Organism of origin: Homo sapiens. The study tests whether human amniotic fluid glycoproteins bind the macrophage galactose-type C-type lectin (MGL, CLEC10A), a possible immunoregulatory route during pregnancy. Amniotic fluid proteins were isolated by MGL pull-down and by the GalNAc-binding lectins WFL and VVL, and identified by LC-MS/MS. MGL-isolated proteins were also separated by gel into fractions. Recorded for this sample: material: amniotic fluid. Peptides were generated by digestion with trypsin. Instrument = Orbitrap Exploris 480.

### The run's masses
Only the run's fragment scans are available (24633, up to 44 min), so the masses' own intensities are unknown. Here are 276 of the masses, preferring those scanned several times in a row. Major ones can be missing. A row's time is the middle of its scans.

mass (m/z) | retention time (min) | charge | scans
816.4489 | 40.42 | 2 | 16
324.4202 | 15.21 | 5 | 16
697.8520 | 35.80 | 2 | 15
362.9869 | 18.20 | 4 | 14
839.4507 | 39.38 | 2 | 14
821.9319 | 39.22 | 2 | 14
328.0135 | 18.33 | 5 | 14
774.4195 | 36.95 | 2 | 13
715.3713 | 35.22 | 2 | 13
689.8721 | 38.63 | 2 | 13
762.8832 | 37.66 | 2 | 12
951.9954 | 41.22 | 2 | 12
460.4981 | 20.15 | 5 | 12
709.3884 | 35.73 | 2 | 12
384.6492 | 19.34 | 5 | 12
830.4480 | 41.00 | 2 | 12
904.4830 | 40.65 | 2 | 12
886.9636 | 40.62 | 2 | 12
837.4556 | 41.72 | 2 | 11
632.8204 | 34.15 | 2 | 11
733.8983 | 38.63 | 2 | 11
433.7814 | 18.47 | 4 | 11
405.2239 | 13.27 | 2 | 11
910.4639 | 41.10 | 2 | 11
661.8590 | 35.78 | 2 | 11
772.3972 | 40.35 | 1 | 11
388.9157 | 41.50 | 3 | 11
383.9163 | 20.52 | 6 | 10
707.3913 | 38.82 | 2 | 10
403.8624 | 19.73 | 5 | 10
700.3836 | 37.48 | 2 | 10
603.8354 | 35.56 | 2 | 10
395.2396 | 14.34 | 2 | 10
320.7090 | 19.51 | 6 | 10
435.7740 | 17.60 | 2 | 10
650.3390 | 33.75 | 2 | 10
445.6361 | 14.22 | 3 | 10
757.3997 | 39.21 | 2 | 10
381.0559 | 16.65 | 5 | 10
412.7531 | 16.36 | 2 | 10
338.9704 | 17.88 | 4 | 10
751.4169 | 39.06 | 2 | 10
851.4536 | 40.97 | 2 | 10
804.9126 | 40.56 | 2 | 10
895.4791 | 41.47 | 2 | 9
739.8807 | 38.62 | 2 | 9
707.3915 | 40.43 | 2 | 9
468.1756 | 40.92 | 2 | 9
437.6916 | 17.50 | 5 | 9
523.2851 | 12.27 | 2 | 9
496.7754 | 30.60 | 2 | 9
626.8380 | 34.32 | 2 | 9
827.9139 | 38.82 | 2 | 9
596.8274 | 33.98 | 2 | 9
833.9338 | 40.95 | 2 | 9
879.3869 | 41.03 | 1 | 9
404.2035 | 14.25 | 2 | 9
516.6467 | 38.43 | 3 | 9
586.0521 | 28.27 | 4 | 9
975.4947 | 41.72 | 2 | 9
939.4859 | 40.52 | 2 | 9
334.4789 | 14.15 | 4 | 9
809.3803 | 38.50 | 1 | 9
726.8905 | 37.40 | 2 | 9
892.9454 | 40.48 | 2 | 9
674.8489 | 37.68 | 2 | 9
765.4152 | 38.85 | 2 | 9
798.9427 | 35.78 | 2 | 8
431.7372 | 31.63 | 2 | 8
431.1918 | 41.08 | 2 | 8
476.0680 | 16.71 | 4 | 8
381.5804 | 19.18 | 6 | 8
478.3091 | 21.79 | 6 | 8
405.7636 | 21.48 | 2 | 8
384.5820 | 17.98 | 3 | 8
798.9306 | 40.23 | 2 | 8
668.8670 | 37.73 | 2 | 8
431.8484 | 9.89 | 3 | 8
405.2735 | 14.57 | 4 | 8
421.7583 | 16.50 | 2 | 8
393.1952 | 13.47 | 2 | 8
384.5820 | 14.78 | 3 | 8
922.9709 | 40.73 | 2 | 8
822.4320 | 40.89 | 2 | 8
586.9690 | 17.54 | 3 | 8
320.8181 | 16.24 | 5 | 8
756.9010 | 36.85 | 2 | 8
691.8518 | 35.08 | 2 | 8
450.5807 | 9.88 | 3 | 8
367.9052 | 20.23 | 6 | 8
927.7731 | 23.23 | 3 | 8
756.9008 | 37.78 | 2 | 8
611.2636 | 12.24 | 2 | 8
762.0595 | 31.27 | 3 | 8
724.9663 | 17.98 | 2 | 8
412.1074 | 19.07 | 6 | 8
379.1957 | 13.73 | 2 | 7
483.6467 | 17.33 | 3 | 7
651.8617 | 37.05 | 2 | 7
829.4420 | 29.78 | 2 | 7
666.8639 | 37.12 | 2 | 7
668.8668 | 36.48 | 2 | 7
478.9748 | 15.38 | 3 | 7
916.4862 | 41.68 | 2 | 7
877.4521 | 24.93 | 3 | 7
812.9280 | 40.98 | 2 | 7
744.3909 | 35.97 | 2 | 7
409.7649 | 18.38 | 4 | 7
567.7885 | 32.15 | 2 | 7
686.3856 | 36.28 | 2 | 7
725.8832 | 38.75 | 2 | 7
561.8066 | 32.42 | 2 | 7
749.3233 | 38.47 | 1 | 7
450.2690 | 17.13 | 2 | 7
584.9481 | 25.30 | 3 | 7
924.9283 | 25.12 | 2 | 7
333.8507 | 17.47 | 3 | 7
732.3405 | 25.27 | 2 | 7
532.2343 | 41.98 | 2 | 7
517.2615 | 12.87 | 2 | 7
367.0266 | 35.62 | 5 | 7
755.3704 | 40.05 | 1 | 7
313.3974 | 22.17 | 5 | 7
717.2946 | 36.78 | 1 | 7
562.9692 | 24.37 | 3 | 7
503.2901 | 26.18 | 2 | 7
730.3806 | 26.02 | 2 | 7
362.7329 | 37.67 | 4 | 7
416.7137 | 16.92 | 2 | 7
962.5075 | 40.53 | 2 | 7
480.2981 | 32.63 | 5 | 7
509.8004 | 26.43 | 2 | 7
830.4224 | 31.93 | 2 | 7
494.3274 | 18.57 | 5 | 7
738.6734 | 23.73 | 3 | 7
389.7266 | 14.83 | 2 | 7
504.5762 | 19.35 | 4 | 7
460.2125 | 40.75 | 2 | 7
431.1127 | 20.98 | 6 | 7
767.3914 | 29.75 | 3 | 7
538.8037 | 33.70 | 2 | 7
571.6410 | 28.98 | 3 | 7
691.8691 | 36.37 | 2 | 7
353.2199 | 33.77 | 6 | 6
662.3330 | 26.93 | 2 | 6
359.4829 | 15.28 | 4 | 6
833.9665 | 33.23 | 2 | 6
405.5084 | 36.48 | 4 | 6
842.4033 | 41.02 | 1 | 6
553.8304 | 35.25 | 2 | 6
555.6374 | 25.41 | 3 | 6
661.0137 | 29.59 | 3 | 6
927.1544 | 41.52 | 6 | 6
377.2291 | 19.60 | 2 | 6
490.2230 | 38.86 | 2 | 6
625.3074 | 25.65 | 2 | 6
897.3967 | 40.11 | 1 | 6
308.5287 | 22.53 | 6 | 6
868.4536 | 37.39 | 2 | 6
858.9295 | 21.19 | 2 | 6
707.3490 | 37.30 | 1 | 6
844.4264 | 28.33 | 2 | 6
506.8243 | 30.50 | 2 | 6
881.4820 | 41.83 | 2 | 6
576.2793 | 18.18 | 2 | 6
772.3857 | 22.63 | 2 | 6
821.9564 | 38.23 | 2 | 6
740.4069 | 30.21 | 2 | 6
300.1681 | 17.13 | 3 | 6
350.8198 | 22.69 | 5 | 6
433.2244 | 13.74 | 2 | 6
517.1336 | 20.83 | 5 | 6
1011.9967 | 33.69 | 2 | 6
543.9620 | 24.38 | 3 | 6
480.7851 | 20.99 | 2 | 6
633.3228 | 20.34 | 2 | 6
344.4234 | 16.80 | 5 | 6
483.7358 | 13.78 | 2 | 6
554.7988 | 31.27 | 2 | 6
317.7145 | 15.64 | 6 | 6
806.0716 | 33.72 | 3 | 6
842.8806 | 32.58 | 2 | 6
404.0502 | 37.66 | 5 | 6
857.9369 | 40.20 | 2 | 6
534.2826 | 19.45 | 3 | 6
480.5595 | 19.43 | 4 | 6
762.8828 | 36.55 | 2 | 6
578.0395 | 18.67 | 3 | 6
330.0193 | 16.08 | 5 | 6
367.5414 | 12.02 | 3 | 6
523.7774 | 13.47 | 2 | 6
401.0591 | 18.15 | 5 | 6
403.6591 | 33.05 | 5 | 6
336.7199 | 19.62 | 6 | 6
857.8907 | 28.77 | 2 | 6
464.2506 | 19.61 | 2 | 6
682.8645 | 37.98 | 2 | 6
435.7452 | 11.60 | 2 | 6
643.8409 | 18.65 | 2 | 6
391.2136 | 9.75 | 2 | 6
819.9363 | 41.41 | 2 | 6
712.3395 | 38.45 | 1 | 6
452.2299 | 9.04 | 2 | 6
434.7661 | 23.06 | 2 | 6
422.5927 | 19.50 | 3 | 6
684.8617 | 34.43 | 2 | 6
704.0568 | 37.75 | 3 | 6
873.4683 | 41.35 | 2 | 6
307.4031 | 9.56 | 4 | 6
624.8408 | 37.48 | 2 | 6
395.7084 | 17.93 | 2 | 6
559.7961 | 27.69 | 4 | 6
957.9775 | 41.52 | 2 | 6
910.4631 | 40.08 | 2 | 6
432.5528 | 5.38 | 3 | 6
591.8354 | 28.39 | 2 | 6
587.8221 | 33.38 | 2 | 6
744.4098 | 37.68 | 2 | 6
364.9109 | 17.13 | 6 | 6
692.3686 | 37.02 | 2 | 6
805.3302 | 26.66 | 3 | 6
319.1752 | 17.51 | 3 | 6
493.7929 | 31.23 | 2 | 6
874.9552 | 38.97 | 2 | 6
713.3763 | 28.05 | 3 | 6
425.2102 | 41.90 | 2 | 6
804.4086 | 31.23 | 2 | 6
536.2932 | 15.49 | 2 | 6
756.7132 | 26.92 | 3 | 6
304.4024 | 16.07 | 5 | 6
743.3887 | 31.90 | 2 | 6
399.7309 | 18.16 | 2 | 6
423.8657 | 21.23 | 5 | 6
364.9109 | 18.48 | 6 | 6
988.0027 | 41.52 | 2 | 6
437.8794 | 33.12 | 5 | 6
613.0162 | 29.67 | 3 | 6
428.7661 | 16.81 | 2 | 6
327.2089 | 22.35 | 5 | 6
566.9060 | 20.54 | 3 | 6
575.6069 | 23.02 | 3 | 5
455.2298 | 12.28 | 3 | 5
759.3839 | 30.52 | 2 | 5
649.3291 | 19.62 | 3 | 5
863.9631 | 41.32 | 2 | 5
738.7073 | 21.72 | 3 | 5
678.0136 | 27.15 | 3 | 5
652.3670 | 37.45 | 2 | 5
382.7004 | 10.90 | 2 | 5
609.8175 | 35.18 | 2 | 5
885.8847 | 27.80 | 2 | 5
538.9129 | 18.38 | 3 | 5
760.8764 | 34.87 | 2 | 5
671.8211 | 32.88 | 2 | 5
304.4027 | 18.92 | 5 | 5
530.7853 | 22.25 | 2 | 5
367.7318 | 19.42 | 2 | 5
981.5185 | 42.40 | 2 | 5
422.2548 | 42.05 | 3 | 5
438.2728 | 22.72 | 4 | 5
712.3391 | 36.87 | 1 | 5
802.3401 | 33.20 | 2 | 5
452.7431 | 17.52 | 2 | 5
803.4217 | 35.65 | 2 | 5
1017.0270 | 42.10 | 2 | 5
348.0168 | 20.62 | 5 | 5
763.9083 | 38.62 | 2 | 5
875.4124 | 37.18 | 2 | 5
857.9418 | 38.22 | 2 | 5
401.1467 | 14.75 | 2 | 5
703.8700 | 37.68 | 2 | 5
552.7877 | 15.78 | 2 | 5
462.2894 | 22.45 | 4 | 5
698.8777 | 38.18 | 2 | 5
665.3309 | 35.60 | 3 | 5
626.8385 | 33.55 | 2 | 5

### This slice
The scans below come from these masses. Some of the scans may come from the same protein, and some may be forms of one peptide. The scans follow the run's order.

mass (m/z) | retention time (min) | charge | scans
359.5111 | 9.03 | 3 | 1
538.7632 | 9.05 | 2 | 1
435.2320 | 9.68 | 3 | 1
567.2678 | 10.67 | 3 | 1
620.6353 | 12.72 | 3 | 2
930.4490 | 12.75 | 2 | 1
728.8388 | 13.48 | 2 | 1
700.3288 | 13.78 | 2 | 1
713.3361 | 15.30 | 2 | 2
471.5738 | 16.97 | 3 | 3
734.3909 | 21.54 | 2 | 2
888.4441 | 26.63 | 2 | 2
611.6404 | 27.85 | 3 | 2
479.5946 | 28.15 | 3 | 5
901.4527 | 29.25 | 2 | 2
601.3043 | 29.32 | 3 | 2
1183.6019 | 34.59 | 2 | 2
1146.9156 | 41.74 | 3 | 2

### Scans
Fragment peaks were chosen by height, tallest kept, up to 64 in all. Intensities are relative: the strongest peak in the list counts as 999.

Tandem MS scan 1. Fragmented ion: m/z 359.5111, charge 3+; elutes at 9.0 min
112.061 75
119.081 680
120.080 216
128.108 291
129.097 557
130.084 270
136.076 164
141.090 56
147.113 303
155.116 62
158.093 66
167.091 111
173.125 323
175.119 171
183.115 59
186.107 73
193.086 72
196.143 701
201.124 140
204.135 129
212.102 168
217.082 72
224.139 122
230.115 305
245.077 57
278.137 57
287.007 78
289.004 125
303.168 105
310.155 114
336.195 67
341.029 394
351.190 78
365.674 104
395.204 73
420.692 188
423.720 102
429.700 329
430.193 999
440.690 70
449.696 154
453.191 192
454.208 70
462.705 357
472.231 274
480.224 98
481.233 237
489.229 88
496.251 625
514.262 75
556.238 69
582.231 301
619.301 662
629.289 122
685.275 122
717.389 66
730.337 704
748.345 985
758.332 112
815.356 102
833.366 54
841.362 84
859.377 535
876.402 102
Peptide matches:
#1 VTQEFH[+57.0215]MK [0.60]
#2 VTQEFHM[+57.0215]K [0.10]
Ion assignments (best match):
120.080	imm F
130.084	y1-NH3
147.113	y1
173.125	a2
183.115	b2-H2O
201.124	b2
212.102	internal TQ-H2O
230.115	internal TQ
310.155	y4 2+
365.674	y5-H2O 2+
429.700	y6-H2O 2+
430.193	y6-NH3 2+
472.231	y3
480.224	y7-H2O 2+
489.229	y7 2+
619.301	y4
730.337	y5-H2O
748.345	y5
859.377	y6-NH3
876.402	y6

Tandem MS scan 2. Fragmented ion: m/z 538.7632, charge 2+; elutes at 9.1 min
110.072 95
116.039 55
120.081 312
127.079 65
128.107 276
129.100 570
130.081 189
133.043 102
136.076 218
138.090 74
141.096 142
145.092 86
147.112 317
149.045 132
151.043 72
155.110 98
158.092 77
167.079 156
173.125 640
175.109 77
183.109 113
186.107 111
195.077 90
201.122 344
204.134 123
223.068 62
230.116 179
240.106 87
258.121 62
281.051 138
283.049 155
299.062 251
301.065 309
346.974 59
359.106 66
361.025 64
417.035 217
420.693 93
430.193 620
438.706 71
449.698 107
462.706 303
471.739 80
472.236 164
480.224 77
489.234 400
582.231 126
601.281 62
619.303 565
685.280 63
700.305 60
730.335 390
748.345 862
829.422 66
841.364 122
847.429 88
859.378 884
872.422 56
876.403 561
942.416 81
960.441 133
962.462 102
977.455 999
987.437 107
Peptide matches:
#1 VTQEFH[+57.0215]MK [0.55]
#2 VTQEFHM[+57.0215]K [0.20]
Ion assignments (best match):
110.072	imm H
120.081	imm F
147.112	y1
173.125	a2
201.122	b2
430.193	y6-NH3 2+
438.706	y6 2+
472.236	y3
480.224	y7-H2O 2+
489.234	y7 2+
619.303	y4
730.335	y5-H2O
748.345	y5
859.378	y6-NH3
876.403	y6
960.441	y7-NH3
977.455	y7

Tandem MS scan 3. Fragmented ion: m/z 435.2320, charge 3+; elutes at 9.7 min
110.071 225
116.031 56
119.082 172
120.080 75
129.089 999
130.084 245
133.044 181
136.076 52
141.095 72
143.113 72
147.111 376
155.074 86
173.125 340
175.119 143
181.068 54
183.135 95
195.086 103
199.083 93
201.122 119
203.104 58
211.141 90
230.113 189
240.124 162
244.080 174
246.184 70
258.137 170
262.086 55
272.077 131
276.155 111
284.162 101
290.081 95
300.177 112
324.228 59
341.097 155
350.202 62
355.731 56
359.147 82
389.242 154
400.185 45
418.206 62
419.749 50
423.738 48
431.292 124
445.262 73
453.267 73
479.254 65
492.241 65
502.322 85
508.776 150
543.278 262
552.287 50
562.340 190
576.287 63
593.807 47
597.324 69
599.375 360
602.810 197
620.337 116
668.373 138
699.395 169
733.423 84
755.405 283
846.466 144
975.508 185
Peptide matches:
#1 VTQEFHMK[+57.0215]VK [0.70]
Ion assignments:
110.071	imm H
120.080	imm F
130.084	y1-NH3
147.111	y1
201.122	b2
246.184	y2
350.202	y5 2+
423.738	y6 2+
431.292	y3
479.254	y7-H2O 2+
543.278	y8-H2O 2+
552.287	y8 2+
562.340	y4
593.807	y9-H2O 2+
602.810	y9 2+
699.395	y5
846.466	y6
975.508	y7

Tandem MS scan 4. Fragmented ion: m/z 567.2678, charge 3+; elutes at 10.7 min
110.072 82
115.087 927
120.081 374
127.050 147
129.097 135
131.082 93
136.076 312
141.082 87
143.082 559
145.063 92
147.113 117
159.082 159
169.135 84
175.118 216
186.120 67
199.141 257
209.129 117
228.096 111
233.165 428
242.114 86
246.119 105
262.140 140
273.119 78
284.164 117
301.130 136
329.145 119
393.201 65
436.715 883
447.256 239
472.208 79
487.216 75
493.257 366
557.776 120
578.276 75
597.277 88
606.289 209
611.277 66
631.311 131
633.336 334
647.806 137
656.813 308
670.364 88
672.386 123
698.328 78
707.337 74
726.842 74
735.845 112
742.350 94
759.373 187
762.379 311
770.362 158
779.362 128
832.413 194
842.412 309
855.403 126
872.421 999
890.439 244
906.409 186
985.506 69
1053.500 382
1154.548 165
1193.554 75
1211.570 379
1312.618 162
Peptide matches:
#1 AASGTTGTYQEWK[+57.0215]DK [0.90]
Ion assignments:
115.087	a2
127.050	internal SG-H2O
136.076	imm Y
143.082	b2
145.063	internal SG
147.113	y1
262.140	y2
436.715	y6-H2O 2+
447.256	y3
606.289	y9 2+
633.336	y4
647.806	y10-H2O 2+
656.813	y10 2+
698.328	y11-H2O 2+
707.337	y11 2+
726.842	y12-H2O 2+
735.845	y12 2+
762.379	y5
770.362	y13-H2O 2+
779.362	y13 2+
872.421	y6-H2O
890.439	y6
1053.500	y7
1154.548	y8
1193.554	y9-H2O
1211.570	y9
1312.618	y10

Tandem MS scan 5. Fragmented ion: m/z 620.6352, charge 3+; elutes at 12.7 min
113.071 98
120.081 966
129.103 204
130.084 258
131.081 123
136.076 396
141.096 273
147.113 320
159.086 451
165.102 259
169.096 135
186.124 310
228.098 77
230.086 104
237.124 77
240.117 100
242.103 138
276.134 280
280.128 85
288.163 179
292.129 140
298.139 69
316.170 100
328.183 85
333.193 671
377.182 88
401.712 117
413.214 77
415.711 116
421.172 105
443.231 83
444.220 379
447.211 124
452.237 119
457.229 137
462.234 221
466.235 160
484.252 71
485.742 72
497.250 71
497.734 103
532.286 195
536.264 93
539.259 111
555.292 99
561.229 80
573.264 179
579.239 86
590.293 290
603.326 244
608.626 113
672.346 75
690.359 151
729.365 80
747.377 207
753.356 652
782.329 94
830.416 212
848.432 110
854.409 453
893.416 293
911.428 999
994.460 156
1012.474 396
Peptide matches:
#1 FQK[+57.0215]AASGTTGTYQEWK [0.70]
Ion assignments:
120.081	imm F
129.103	y1-H2O
136.076	imm Y
147.113	y1
276.134	b2
292.129	internal YQ
316.170	y2-NH3
333.193	y2
377.182	y5 2+
415.711	b8-H2O 2+
421.172	internal YQE
444.220	b3-NH3
447.211	y7-H2O 2+
462.234	y3
466.235	b9-H2O 2+
497.734	y8-H2O 2+
532.286	b4
573.264	y4-NH3
590.293	y4
603.326	b5
672.346	b6-H2O
690.359	b6
729.365	b7-H2O
747.377	b7
753.356	y5
830.416	b8-H2O
848.432	b8
854.409	y6
893.416	y7-H2O
911.428	y7
994.460	y8-H2O
1012.474	y8

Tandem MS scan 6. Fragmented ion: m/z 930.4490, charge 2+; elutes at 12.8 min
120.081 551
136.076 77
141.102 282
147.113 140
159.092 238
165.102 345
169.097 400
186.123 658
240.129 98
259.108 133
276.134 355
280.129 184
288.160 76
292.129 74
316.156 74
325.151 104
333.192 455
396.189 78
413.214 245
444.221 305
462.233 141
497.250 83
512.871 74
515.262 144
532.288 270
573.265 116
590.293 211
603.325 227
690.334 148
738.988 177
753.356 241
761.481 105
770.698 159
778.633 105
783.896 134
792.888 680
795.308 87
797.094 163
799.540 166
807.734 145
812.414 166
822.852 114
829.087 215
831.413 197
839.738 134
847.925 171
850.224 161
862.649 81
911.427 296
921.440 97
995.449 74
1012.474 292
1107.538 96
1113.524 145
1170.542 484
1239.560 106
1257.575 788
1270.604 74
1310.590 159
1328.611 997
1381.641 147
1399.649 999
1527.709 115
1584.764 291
Peptide matches:
#1 FQK[+57.0215]AASGTTGTYQEWK [0.90]
Ion assignments:
120.081	imm F
136.076	imm Y
147.113	y1
159.092	imm W
259.108	b2-NH3
276.134	b2
292.129	internal YQ
333.192	y2
444.221	b3-NH3
462.233	y3
515.262	b4-NH3
532.288	b4
573.265	y4-NH3
590.293	y4
603.325	b5
753.356	y5
792.888	y14 2+
911.427	y7
921.440	parent-H2O 2+
995.449	y8-NH3
1012.474	y8
1107.538	b11
1113.524	y9
1170.542	y10
1239.560	y11-H2O
1257.575	y11
1270.604	b12
1310.590	y12-H2O
1328.611	y12
1381.641	b13-NH3
1399.649	y13
1527.709	b14
1584.764	y14

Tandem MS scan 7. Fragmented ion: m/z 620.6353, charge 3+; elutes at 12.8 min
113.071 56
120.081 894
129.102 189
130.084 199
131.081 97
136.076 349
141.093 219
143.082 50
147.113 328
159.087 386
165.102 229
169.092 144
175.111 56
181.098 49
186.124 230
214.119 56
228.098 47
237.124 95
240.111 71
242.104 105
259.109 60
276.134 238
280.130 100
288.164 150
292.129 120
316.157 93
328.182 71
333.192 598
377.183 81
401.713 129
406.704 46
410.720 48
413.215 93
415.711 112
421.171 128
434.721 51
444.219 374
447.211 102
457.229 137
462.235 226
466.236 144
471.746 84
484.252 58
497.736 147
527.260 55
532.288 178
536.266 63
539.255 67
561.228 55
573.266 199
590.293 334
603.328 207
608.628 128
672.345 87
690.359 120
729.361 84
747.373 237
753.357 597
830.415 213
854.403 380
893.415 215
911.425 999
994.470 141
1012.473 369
Same neutral mass as scan 6, at another charge and at about the same time. The peaks in common include that scan's b5, y1, y2, y3, y4, y5, y7 and y8.
Peptide matches:
#1 FQK[+57.0215]AASGTTGTYQEWK [0.70]
Ion assignments:
120.081	imm F
129.102	y1-H2O
136.076	imm Y
143.082	internal AA
147.113	y1
259.109	b2-NH3
276.134	b2
292.129	internal YQ
333.192	y2
377.183	y5 2+
415.711	b8-H2O 2+
421.171	internal YQE
447.211	y7-H2O 2+
462.235	y3
466.236	b9-H2O 2+
497.736	y8-H2O 2+
532.288	b4
573.266	y4-NH3
590.293	y4
603.328	b5
672.345	b6-H2O
690.359	b6
729.361	b7-H2O
747.373	b7
753.357	y5
830.415	b8-H2O
854.403	y6
893.415	y7-H2O
911.425	y7
994.470	y8-H2O
1012.473	y8

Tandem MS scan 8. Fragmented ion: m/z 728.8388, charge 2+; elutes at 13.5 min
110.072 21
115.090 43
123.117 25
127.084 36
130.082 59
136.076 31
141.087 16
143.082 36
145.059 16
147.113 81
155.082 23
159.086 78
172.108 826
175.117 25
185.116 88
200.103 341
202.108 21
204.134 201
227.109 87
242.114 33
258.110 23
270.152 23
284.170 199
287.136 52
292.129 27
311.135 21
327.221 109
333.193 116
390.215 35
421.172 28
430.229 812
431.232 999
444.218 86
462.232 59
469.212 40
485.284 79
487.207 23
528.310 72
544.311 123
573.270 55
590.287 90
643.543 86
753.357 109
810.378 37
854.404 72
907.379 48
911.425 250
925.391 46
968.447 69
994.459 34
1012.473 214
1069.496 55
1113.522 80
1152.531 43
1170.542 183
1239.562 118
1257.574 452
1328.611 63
Peptide matches: none found

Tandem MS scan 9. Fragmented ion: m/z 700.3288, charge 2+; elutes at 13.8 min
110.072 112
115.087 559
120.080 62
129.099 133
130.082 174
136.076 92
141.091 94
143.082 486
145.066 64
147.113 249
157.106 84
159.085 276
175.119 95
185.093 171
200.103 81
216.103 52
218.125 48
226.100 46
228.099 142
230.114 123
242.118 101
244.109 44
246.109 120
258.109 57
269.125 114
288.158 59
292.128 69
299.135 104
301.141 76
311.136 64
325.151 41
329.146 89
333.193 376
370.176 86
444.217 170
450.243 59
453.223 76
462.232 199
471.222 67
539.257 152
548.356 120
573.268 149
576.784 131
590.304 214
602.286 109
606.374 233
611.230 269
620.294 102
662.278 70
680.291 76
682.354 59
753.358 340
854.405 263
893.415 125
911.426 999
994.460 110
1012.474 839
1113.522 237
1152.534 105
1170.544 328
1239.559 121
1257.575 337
Compared with scan 4, this peptide measures about 300.14 Da lighter. Recurring here: that scan's b2 and y1. Moved by the same mass: that scan's y4 to 333.193 (y2 here), y5 to 462.232 (y3 here), y7 to 753.358 (y5 here), y8 to 854.405 (y6 here), y9 to 911.426 (y7 here).
Peptide matches:
#1 AASGTTGTYQEWK [0.99]
Ion assignments:
115.087	a2
136.076	imm Y
143.082	b2
147.113	y1
228.099	internal SGT-H2O
230.114	b3
246.109	internal SGT
258.109	internal QE
269.125	b4-H2O
292.128	internal YQ
333.193	y2
370.176	b5-H2O
462.232	y3
471.222	b6-H2O
573.268	y4-NH3
753.358	y5
854.405	y6
893.415	y7-H2O
911.426	y7
994.460	y8-H2O
1012.474	y8
1113.522	y9
1152.534	y10-H2O
1170.544	y10
1239.559	y11-H2O
1257.575	y11

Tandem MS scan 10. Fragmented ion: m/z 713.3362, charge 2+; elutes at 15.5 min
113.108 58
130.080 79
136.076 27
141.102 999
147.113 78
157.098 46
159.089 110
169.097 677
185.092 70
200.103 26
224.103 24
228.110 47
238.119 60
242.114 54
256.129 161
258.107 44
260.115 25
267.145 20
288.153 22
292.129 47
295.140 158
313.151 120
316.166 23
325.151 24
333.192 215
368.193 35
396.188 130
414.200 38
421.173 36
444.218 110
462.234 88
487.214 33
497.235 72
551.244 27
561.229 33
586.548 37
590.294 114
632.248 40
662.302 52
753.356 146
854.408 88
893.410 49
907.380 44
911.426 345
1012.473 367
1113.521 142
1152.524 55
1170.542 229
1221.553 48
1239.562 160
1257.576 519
Against scan 9, this peptide measures about 26.01 Da heavier. Recurring here: scan 9's y3, y5, y6, y7, y8, y9, y10 and y11. Moved by the same mass: that scan's b2 to 169.097, b3 to 256.129.
Peptide matches:
#1 [+26.0157]-AASGTTGTYQEWK [0.85]
Ion assignments:
136.076	imm Y
141.102	a2
147.113	y1
169.097	b2
238.119	b3-H2O
256.129	b3
258.107	internal QE
292.129	internal YQ
295.140	b4-H2O
313.151	b4
316.166	y2-NH3
333.192	y2
396.188	b5-H2O
414.200	b5
421.173	internal YQE
462.234	y3
497.235	b6-H2O
590.294	y4
753.356	y5
854.408	y6
893.410	y7-H2O
911.426	y7
1012.473	y8
1113.521	y9
1152.524	y10-H2O
1170.542	y10
1239.562	y11-H2O
1257.576	y11

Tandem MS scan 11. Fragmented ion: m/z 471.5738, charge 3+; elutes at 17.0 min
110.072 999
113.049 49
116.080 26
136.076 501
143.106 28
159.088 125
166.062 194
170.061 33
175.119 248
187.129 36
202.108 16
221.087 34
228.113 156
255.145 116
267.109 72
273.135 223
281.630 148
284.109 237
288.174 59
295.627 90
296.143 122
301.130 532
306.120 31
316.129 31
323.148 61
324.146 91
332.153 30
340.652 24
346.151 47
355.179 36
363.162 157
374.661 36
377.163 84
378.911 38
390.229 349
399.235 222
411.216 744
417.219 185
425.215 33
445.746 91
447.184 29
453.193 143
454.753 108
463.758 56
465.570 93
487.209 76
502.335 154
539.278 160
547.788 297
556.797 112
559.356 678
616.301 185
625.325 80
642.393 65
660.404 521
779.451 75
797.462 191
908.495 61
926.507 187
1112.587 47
Peptide matches:
#1 YHWEHTGLTLR [0.99]
Ion assignments:
110.072	imm H
136.076	imm Y
175.119	y1
267.109	internal EH
273.135	a2
301.130	b2
316.129	internal WE
324.146	internal HW
377.163	b5 2+
390.229	y7-H2O 2+
399.235	y7 2+
417.219	y10 3+
447.184	b7-H2O 2+
454.753	y8-H2O 2+
463.758	y8 2+
465.570	parent-H2O 3+
487.209	b3
502.335	y4
547.788	y9-H2O 2+
556.797	y9 2+
559.356	y5
625.325	y10 2+
642.393	y6-H2O
660.404	y6
779.451	y7-H2O
797.462	y7
908.495	y8-H2O
926.507	y8
1112.587	y9

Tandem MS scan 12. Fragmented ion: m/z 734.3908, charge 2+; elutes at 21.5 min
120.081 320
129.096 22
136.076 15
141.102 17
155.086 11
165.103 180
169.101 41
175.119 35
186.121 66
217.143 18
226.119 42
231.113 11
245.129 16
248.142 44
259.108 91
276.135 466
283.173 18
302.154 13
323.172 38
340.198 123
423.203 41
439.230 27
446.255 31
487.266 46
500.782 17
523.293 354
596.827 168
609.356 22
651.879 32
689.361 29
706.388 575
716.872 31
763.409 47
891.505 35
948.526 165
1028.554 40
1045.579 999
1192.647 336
Peptide matches:
#1 FQFPGK[+57.0215]PGIYTR [0.75]
Ion assignments:
120.081	imm F
136.076	imm Y
175.119	y1
245.129	internal FP
248.142	a2
259.108	b2-NH3
276.135	b2
340.198	internal PGK[+57.0215]
423.203	b3
439.230	y3
446.255	y7 2+
487.266	internal FPGK[+57.0215]
523.293	y9 2+
596.827	y10 2+
689.361	y6-NH3
706.388	y6
891.505	y7
948.526	y8
1028.554	y9-NH3
1045.579	y9
1192.647	y10

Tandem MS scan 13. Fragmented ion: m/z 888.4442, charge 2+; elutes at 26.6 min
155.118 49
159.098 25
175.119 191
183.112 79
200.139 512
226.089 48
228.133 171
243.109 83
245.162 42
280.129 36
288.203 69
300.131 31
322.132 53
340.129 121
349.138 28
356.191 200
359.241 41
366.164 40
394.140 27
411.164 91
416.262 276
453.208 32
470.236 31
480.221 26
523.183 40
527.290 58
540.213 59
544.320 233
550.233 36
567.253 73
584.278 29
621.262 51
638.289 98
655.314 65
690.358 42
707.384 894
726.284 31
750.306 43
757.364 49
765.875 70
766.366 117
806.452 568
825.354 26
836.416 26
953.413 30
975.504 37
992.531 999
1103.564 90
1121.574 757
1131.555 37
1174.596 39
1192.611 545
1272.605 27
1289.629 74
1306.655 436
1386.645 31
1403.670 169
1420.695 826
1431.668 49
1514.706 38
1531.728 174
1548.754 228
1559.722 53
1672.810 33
Peptide matches:
#1 NLQNNAEWVYQGAIR [0.99]
Ion assignments:
175.119	y1
200.139	a2
228.133	b2
243.109	internal QN
288.203	y2
300.131	internal NNA
356.191	b3
359.241	y3
416.262	y4
453.208	b4-NH3
470.236	b4
527.290	y5-NH3
544.320	y5
567.253	b5-NH3
584.278	b5
638.289	b6-NH3
655.314	b6
690.358	y6-NH3
707.384	y6
765.875	y13-H2O 2+
766.366	y13-NH3 2+
806.452	y7
953.413	b8-NH3
975.504	y8-NH3
992.531	y8
1103.564	y9-H2O
1121.574	y9
1174.596	y10-H2O
1192.611	y10
1289.629	y11-NH3
1306.655	y11
1403.670	y12-NH3
1420.695	y12
1531.728	y13-NH3
1548.754	y13

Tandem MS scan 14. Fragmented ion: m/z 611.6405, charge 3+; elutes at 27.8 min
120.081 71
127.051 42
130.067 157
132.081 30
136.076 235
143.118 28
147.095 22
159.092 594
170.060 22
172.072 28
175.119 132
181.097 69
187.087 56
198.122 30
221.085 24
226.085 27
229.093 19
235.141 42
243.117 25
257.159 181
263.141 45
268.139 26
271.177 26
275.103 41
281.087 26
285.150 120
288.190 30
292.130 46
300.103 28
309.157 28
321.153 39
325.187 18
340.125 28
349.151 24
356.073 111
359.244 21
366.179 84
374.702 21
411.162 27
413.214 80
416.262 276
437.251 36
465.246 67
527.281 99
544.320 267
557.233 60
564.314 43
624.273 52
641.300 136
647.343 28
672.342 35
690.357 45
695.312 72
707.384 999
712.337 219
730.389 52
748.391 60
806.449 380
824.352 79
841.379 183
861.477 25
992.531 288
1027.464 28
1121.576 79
Relative to scan 13, the neutral mass is about 57.03 Da heavier. The peaks in common include scan 13's y1, y3, y4, y5, y6, y7, y8 and y9. Moved by the same mass: scan 13's b3 to 413.214, b5 to 641.300, b6 to 712.337.
Peptide matches:
#1 [+57.0215]-NLQNNAEWVYQGAIR [0.85]
Ion assignments:
136.076	imm Y
159.092	imm W
172.072	b1
175.119	y1
229.093	internal NN
257.159	a2
263.141	internal VY
271.177	y2-NH3
292.130	internal YQ
349.151	internal YQG
359.244	y3
413.214	b3
416.262	y4
544.320	y5
624.273	b5-NH3
641.300	b5
690.357	y6-NH3
695.312	b6-NH3
707.384	y6
712.337	b6
806.449	y7
824.352	b7-NH3
841.379	b7
992.531	y8
1027.464	b8
1121.576	y9

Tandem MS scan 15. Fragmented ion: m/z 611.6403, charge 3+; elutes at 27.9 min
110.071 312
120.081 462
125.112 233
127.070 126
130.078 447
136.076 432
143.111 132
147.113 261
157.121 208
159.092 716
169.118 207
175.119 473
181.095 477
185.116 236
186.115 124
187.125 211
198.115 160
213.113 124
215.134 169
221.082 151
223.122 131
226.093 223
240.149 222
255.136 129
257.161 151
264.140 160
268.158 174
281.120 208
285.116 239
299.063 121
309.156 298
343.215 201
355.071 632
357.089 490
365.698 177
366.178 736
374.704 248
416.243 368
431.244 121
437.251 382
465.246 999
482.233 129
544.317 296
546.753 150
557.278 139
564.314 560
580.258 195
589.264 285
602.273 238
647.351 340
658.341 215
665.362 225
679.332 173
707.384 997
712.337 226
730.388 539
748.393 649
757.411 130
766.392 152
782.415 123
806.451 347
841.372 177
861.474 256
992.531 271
Peptide matches:
#1 [+57.0215]-NLQNNAEWVYQGAIR [0.30]
Ion assignments:
136.076	imm Y
159.092	imm W
175.119	y1
257.161	a2
544.317	y5
707.384	y6
712.337	b6
806.451	y7
841.372	b7
992.531	y8

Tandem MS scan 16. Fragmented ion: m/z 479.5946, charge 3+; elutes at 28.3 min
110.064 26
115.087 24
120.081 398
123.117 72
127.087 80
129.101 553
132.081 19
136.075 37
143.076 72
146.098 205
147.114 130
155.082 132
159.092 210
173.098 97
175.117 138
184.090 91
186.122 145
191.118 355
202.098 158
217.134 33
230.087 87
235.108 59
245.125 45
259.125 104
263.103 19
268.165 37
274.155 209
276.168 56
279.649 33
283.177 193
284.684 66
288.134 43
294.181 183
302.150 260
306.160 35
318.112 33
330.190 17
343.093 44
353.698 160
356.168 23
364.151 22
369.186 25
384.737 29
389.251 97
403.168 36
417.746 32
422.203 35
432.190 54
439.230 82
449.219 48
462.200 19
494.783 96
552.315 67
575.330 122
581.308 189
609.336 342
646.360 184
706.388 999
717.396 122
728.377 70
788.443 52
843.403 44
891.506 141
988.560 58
Peptide matches:
#1 [+26.0157]-FQFPGKPGIYTR [0.80]
Ion assignments:
120.081	imm F
127.087	internal PG-CO
136.075	imm Y
146.098	a1
155.082	internal PG
175.117	y1
268.165	internal PGI
274.155	a2
276.168	y2
283.177	internal PGK
302.150	b2
330.190	y9 3+
353.698	y6 2+
417.746	y7 2+
422.203	y3-NH3
432.190	b3-NH3
439.230	y3
449.219	b3
494.783	y9 2+
552.315	y4
581.308	b10 2+
609.336	y5
706.388	y6
891.506	y8
988.560	y9

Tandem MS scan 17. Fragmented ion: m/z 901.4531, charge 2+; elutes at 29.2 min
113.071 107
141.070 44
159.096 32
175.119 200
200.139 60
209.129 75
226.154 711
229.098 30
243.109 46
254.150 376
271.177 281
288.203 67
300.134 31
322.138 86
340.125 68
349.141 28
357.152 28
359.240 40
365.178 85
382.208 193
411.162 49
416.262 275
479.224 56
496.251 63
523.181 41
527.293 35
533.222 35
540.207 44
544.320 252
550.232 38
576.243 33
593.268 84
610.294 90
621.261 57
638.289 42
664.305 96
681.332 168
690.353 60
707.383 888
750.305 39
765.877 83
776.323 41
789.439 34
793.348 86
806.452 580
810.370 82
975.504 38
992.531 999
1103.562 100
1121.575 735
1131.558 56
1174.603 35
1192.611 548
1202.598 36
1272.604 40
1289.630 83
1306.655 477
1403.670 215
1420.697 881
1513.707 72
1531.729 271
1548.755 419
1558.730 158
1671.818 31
Against scan 13, this peptide measures about 26.02 Da heavier. The peaks in common include that scan's y6, y7, y8, y9, y10, y11, y12 and y13. Moved by the same mass: scan 13's b2 to 254.150, b3 to 382.208, b4 to 496.251, b5 to 610.294, b6 to 681.332.
Peptide matches:
#1 [+26.0157]-NLQNNAEWVYQGAIR [0.70]
Ion assignments:
113.071	a1
175.119	y1
226.154	a2
243.109	internal QN
254.150	b2
271.177	y2-NH3
288.203	y2
357.152	internal QNN
359.240	y3
365.178	b3-NH3
382.208	b3
416.262	y4
479.224	b4-NH3
496.251	b4
527.293	y5-NH3
544.320	y5
593.268	b5-NH3
610.294	b5
664.305	b6-NH3
681.332	b6
690.353	y6-NH3
707.383	y6
765.877	y13-H2O 2+
793.348	b7-NH3
806.452	y7
810.370	b7
975.504	y8-NH3
992.531	y8
1103.562	y9-H2O
1121.575	y9
1174.603	y10-H2O
1192.611	y10
1289.630	y11-NH3
1306.655	y11
1403.670	y12-NH3
1420.697	y12
1531.729	y13-NH3
1548.755	y13

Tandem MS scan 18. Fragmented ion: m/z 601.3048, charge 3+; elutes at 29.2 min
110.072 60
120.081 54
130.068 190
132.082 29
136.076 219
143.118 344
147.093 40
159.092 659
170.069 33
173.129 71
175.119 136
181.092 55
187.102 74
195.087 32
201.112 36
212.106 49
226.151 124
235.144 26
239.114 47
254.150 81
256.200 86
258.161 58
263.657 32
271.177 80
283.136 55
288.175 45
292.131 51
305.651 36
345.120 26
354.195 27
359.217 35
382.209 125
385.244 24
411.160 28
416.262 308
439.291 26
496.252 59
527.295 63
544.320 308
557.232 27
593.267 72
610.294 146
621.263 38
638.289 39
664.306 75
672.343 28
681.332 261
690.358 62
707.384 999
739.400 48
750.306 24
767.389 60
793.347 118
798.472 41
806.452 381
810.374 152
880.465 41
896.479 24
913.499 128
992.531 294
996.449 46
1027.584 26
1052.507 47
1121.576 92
Relative to scan 13, this peptide measures about 26.02 Da heavier. Recurring here: scan 13's y1, y4, y5, y6, y7, y8 and y9. Shifted by that mass: scan 13's b2 to 254.150, b3 to 382.209, b4 to 496.252, b5 to 610.294, b6 to 681.332.
Peptide matches:
#1 [+26.0157]-NLQNNAEWVYQGAIR [0.85]
Ion assignments:
136.076	imm Y
159.092	imm W
175.119	y1
254.150	b2
271.177	y2-NH3
292.131	internal YQ
354.195	y6 2+
382.209	b3
416.262	y4
496.252	b4
527.295	y5-NH3
544.320	y5
593.267	b5-NH3
610.294	b5
664.306	b6-NH3
681.332	b6
690.358	y6-NH3
707.384	y6
793.347	b7-NH3
806.452	y7
810.374	b7
992.531	y8
996.449	b8
1121.576	y9

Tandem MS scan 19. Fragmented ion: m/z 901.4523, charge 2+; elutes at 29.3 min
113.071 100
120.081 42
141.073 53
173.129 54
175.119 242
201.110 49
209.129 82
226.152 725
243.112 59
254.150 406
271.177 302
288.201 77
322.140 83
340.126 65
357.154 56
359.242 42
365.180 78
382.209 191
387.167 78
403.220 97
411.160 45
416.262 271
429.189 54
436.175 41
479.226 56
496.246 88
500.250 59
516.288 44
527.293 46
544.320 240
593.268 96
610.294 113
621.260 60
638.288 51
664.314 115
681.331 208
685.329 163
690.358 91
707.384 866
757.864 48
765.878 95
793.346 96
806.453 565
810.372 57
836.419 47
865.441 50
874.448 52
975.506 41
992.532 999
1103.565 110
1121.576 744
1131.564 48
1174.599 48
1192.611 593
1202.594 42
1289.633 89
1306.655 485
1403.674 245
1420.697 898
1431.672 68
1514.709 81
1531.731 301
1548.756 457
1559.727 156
The same neutral mass as scan 18, at another charge and at about the same time. Shared peaks include that scan's b7, y1, y4, y5, y6, y7, y8 and y9.
Peptide matches:
#1 [+26.0157]-NLQNNAEWVYQGAIR [0.65]
Ion assignments:
113.071	a1
175.119	y1
226.152	a2
254.150	b2
271.177	y2-NH3
288.201	y2
357.154	internal QNN
359.242	y3
365.180	b3-NH3
382.209	b3
387.167	internal AEW
416.262	y4
479.226	b4-NH3
527.293	y5-NH3
544.320	y5
593.268	b5-NH3
610.294	b5
681.331	b6
690.358	y6-NH3
707.384	y6
765.878	y13-H2O 2+
793.346	b7-NH3
806.453	y7
810.372	b7
975.506	y8-NH3
992.532	y8
1103.565	y9-H2O
1121.576	y9
1174.599	y10-H2O
1192.611	y10
1289.633	y11-NH3
1306.655	y11
1403.674	y12-NH3
1420.697	y12
1514.709	b13
1531.731	y13-NH3
1548.756	y13

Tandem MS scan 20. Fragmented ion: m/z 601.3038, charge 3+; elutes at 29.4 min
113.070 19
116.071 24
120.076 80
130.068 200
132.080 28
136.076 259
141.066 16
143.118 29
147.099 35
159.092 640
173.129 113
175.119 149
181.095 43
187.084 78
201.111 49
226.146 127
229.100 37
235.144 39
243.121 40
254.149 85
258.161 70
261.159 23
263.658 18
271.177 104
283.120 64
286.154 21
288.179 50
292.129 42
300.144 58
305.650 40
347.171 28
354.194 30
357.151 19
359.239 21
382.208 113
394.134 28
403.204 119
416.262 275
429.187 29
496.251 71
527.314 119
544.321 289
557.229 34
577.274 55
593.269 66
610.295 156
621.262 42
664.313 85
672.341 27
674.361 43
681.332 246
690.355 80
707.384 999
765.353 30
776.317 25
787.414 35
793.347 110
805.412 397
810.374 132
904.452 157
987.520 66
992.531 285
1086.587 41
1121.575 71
The same precursor as scan 18 and at about the same time. Recurring here: scan 18's b7, y1, y4, y5, y6, y6 2+, y8 and y9.
Peptide matches:
#1 [+26.0157]-NLQNNAEWVYQGAIR [0.85]
Ion assignments:
113.070	a1
136.076	imm Y
141.066	b1
159.092	imm W
175.119	y1
254.149	b2
258.161	internal WV-CO
271.177	y2-NH3
286.154	internal WV
292.129	internal YQ
354.194	y6 2+
357.151	internal QNN
359.239	y3
382.208	b3
416.262	y4
496.251	b4
544.321	y5
577.274	internal WVYQ
593.269	b5-NH3
610.295	b5
681.332	b6
690.355	y6-NH3
707.384	y6
793.347	b7-NH3
810.374	b7
992.531	y8
1121.575	y9

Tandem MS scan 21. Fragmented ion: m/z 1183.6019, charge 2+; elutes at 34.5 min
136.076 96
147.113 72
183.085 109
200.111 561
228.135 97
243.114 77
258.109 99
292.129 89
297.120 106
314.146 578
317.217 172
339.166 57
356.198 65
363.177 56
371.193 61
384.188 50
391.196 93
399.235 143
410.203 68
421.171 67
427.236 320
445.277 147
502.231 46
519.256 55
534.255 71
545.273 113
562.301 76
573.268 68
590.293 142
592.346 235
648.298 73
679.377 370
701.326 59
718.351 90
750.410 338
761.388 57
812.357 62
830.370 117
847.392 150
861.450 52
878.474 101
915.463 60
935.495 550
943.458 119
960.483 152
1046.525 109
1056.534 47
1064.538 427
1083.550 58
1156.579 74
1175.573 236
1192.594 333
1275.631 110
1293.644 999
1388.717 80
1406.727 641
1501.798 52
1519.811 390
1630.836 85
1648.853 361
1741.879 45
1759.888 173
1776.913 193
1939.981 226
Peptide matches:
#1 AQNLYQELLTQEGQASFQGLK [0.99]
Ion assignments:
136.076	imm Y
147.113	y1
228.135	internal NL
258.109	internal QE
292.129	internal YQ
297.120	b3-NH3
314.146	b3
317.217	y3
371.193	internal QEL
391.196	internal NLY
410.203	b4-NH3
421.171	internal YQE
445.277	y4
519.256	internal QNLY
534.255	internal LYQE
562.301	a5
573.268	b5-NH3
590.293	b5
592.346	y5
679.377	y6
701.326	b6-NH3
718.351	b6
750.410	y7
830.370	b7-NH3
847.392	b7
861.450	y8-NH3
878.474	y8
935.495	y9
943.458	b8-NH3
960.483	b8
1046.525	y10-H2O
1056.534	b9-NH3
1064.538	y10
1175.573	y11-NH3
1192.594	y11
1275.631	y12-H2O
1293.644	y12
1388.717	y13-H2O
1406.727	y13
1501.798	y14-H2O
1519.811	y14
1630.836	y15-H2O
1648.853	y15
1759.888	y16-NH3
1776.913	y16
1939.981	y17

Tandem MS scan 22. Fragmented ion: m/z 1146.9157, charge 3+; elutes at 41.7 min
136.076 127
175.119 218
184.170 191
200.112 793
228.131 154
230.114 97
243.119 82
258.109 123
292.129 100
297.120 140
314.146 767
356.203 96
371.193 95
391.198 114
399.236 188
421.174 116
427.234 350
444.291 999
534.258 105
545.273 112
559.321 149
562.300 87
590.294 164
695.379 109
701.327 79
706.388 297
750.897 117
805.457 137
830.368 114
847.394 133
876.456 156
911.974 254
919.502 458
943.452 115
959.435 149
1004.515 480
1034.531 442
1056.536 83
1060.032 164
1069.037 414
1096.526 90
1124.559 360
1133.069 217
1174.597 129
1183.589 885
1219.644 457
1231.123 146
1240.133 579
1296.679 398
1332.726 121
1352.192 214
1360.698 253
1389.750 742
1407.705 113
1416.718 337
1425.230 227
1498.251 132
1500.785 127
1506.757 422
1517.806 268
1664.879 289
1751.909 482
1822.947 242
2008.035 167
Relative to scan 21, the neutral mass is about 1072.54 Da heavier. Recurring here: scan 21's b3, b5 and b7. Moved by the same mass: that scan's y1 to 1219.644 (y10 here), y3 to 1389.750 (y12 here), y4 to 1517.806 (y13 here), y5 to 1664.879 (y14 here), y6 to 1751.909 (y15 here).
Peptide matches:
#1 AQNLYQELLTQEGQASFQGLK[+57.0215]DNVFDGLVR [0.75]
Ion assignments:
136.076	imm Y
175.119	y1
230.114	internal TQ
258.109	internal QE
292.129	internal YQ
297.120	b3-NH3
314.146	b3
371.193	internal QEL
391.198	internal NLY
399.236	a4
421.174	internal YQE
427.234	b4
444.291	y4
534.258	internal LYQE
559.321	y5
562.300	a5
590.294	b5
695.379	y12 2+
701.327	b6-NH3
706.388	y6
750.897	y13-NH3 2+
805.457	y7
830.368	b7-NH3
847.394	b7
876.456	y15 2+
911.974	y16 2+
919.502	y8
943.452	b8-NH3
1004.515	y18 2+
1034.531	y9
1056.536	b9-NH3
1060.032	y19-H2O 2+
1069.037	y19 2+
1124.559	y20-NH3 2+
1133.069	y20 2+
1183.589	y21 2+
1219.644	y10
1231.123	y22-H2O 2+
1240.133	y22 2+
1296.679	y23 2+
1332.726	y11
1352.192	y24-H2O 2+
1389.750	y12
1416.718	y25-NH3 2+
1425.230	y25 2+
1500.785	y13-NH3
1506.757	y26 2+
1517.806	y13
1664.879	y14
1751.909	y15
1822.947	y16
2008.035	y18

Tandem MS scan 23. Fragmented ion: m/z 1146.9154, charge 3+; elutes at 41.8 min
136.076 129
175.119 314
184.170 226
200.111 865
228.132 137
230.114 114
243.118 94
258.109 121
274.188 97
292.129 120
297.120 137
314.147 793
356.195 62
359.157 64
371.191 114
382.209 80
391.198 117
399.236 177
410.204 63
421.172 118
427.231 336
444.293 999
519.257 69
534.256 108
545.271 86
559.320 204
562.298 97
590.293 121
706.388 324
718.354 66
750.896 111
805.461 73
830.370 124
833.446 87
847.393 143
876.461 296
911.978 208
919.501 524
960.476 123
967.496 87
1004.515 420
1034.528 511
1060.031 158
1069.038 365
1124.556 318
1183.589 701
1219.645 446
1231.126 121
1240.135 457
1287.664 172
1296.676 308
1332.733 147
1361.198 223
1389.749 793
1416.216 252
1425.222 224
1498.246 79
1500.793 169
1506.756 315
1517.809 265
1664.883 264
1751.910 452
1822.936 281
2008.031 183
Against scan 21, this peptide measures about 1072.54 Da heavier. Shared peaks include scan 21's b3, b5, b6, b7 and b8. Shifted by that mass: scan 21's y1 to 1219.645 (y10 here), y3 to 1389.749 (y12 here), y4 to 1517.809 (y13 here), y5 to 1664.883 (y14 here), y6 to 1751.910 (y15 here).
Peptide matches:
#1 AQNLYQELLTQEGQASFQGLK[+57.0215]DNVFDGLVR [0.90]
Ion assignments:
136.076	imm Y
175.119	y1
230.114	internal TQ
258.109	internal QE
274.188	y2
292.129	internal YQ
297.120	b3-NH3
314.147	b3
356.195	internal QNL
359.157	internal TQE
371.191	internal QEL
391.198	internal NLY
399.236	a4
410.204	b4-NH3
421.172	internal YQE
427.231	b4
444.293	y4
519.257	internal QNLY
534.256	internal LYQE
559.320	y5
562.298	a5
590.293	b5
706.388	y6
718.354	b6
750.896	y13-NH3 2+
805.461	y7
830.370	b7-NH3
847.393	b7
876.461	y15 2+
911.978	y16 2+
919.501	y8
960.476	b8
967.496	y17-NH3 2+
1004.515	y18 2+
1034.528	y9
1060.031	y19-H2O 2+
1069.038	y19 2+
1124.556	y20-NH3 2+
1183.589	y21 2+
1219.645	y10
1231.126	y22-H2O 2+
1240.135	y22 2+
1287.664	y23-H2O 2+
1296.676	y23 2+
1332.733	y11
1361.198	y24 2+
1389.749	y12
1416.216	y25-H2O 2+
1425.222	y25 2+
1500.793	y13-NH3
1506.756	y26 2+
1517.809	y13
1664.883	y14
1751.910	y15
1822.936	y16
2008.031	y18

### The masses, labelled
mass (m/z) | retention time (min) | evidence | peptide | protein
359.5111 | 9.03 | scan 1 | VTQEFH[+57.0215]MK (uncertain) | APOB, if the peptide is right
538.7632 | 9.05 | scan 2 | VTQEFH[+57.0215]MK (uncertain) | APOB, if the peptide is right
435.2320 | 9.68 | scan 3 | VTQEFHMK[+57.0215]VK (uncertain) | APOB, if the peptide is right
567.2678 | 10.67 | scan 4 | AASGTTGTYQEWK[+57.0215]DK | APOB
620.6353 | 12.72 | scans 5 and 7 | FQK[+57.0215]AASGTTGTYQEWK (uncertain) | APOB, if the peptide is right
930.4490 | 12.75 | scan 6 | FQK[+57.0215]AASGTTGTYQEWK | APOB
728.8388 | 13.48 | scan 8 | unknown | -
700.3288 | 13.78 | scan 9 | AASGTTGTYQEWK | APOB
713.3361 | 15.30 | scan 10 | [+26.0157]-AASGTTGTYQEWK | APOB
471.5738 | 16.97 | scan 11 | YHWEHTGLTLR | APOB
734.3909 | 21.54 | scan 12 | FQFPGK[+57.0215]PGIYTR (uncertain) | APOB, if the peptide is right
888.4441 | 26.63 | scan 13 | NLQNNAEWVYQGAIR | APOB
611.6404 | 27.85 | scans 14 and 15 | [+57.0215]-NLQNNAEWVYQGAIR | APOB
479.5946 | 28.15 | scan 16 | [+26.0157]-FQFPGKPGIYTR (uncertain) | APOB, if the peptide is right
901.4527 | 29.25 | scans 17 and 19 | [+26.0157]-NLQNNAEWVYQGAIR (uncertain) | APOB, if the peptide is right
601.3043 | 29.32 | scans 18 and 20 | [+26.0157]-NLQNNAEWVYQGAIR | APOB
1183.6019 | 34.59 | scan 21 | AQNLYQELLTQEGQASFQGLK | APOB
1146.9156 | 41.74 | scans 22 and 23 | AQNLYQELLTQEGQASFQGLK[+57.0215]DNVFDGLVR | APOB

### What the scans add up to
- Scans 4, 6, 9, 10, 11, 13, 14, 18, 20, 21 and 23: 7 peptides of Apolipoprotein B-100 (APOB, P04114). These scans cover residues 4088-4098, 4107-4121 and 4130-4177 of its 4563 residues. Scans 1, 2, 3, 5, 7, 12, 15, 16, 17, 19 and 22 may belong here too.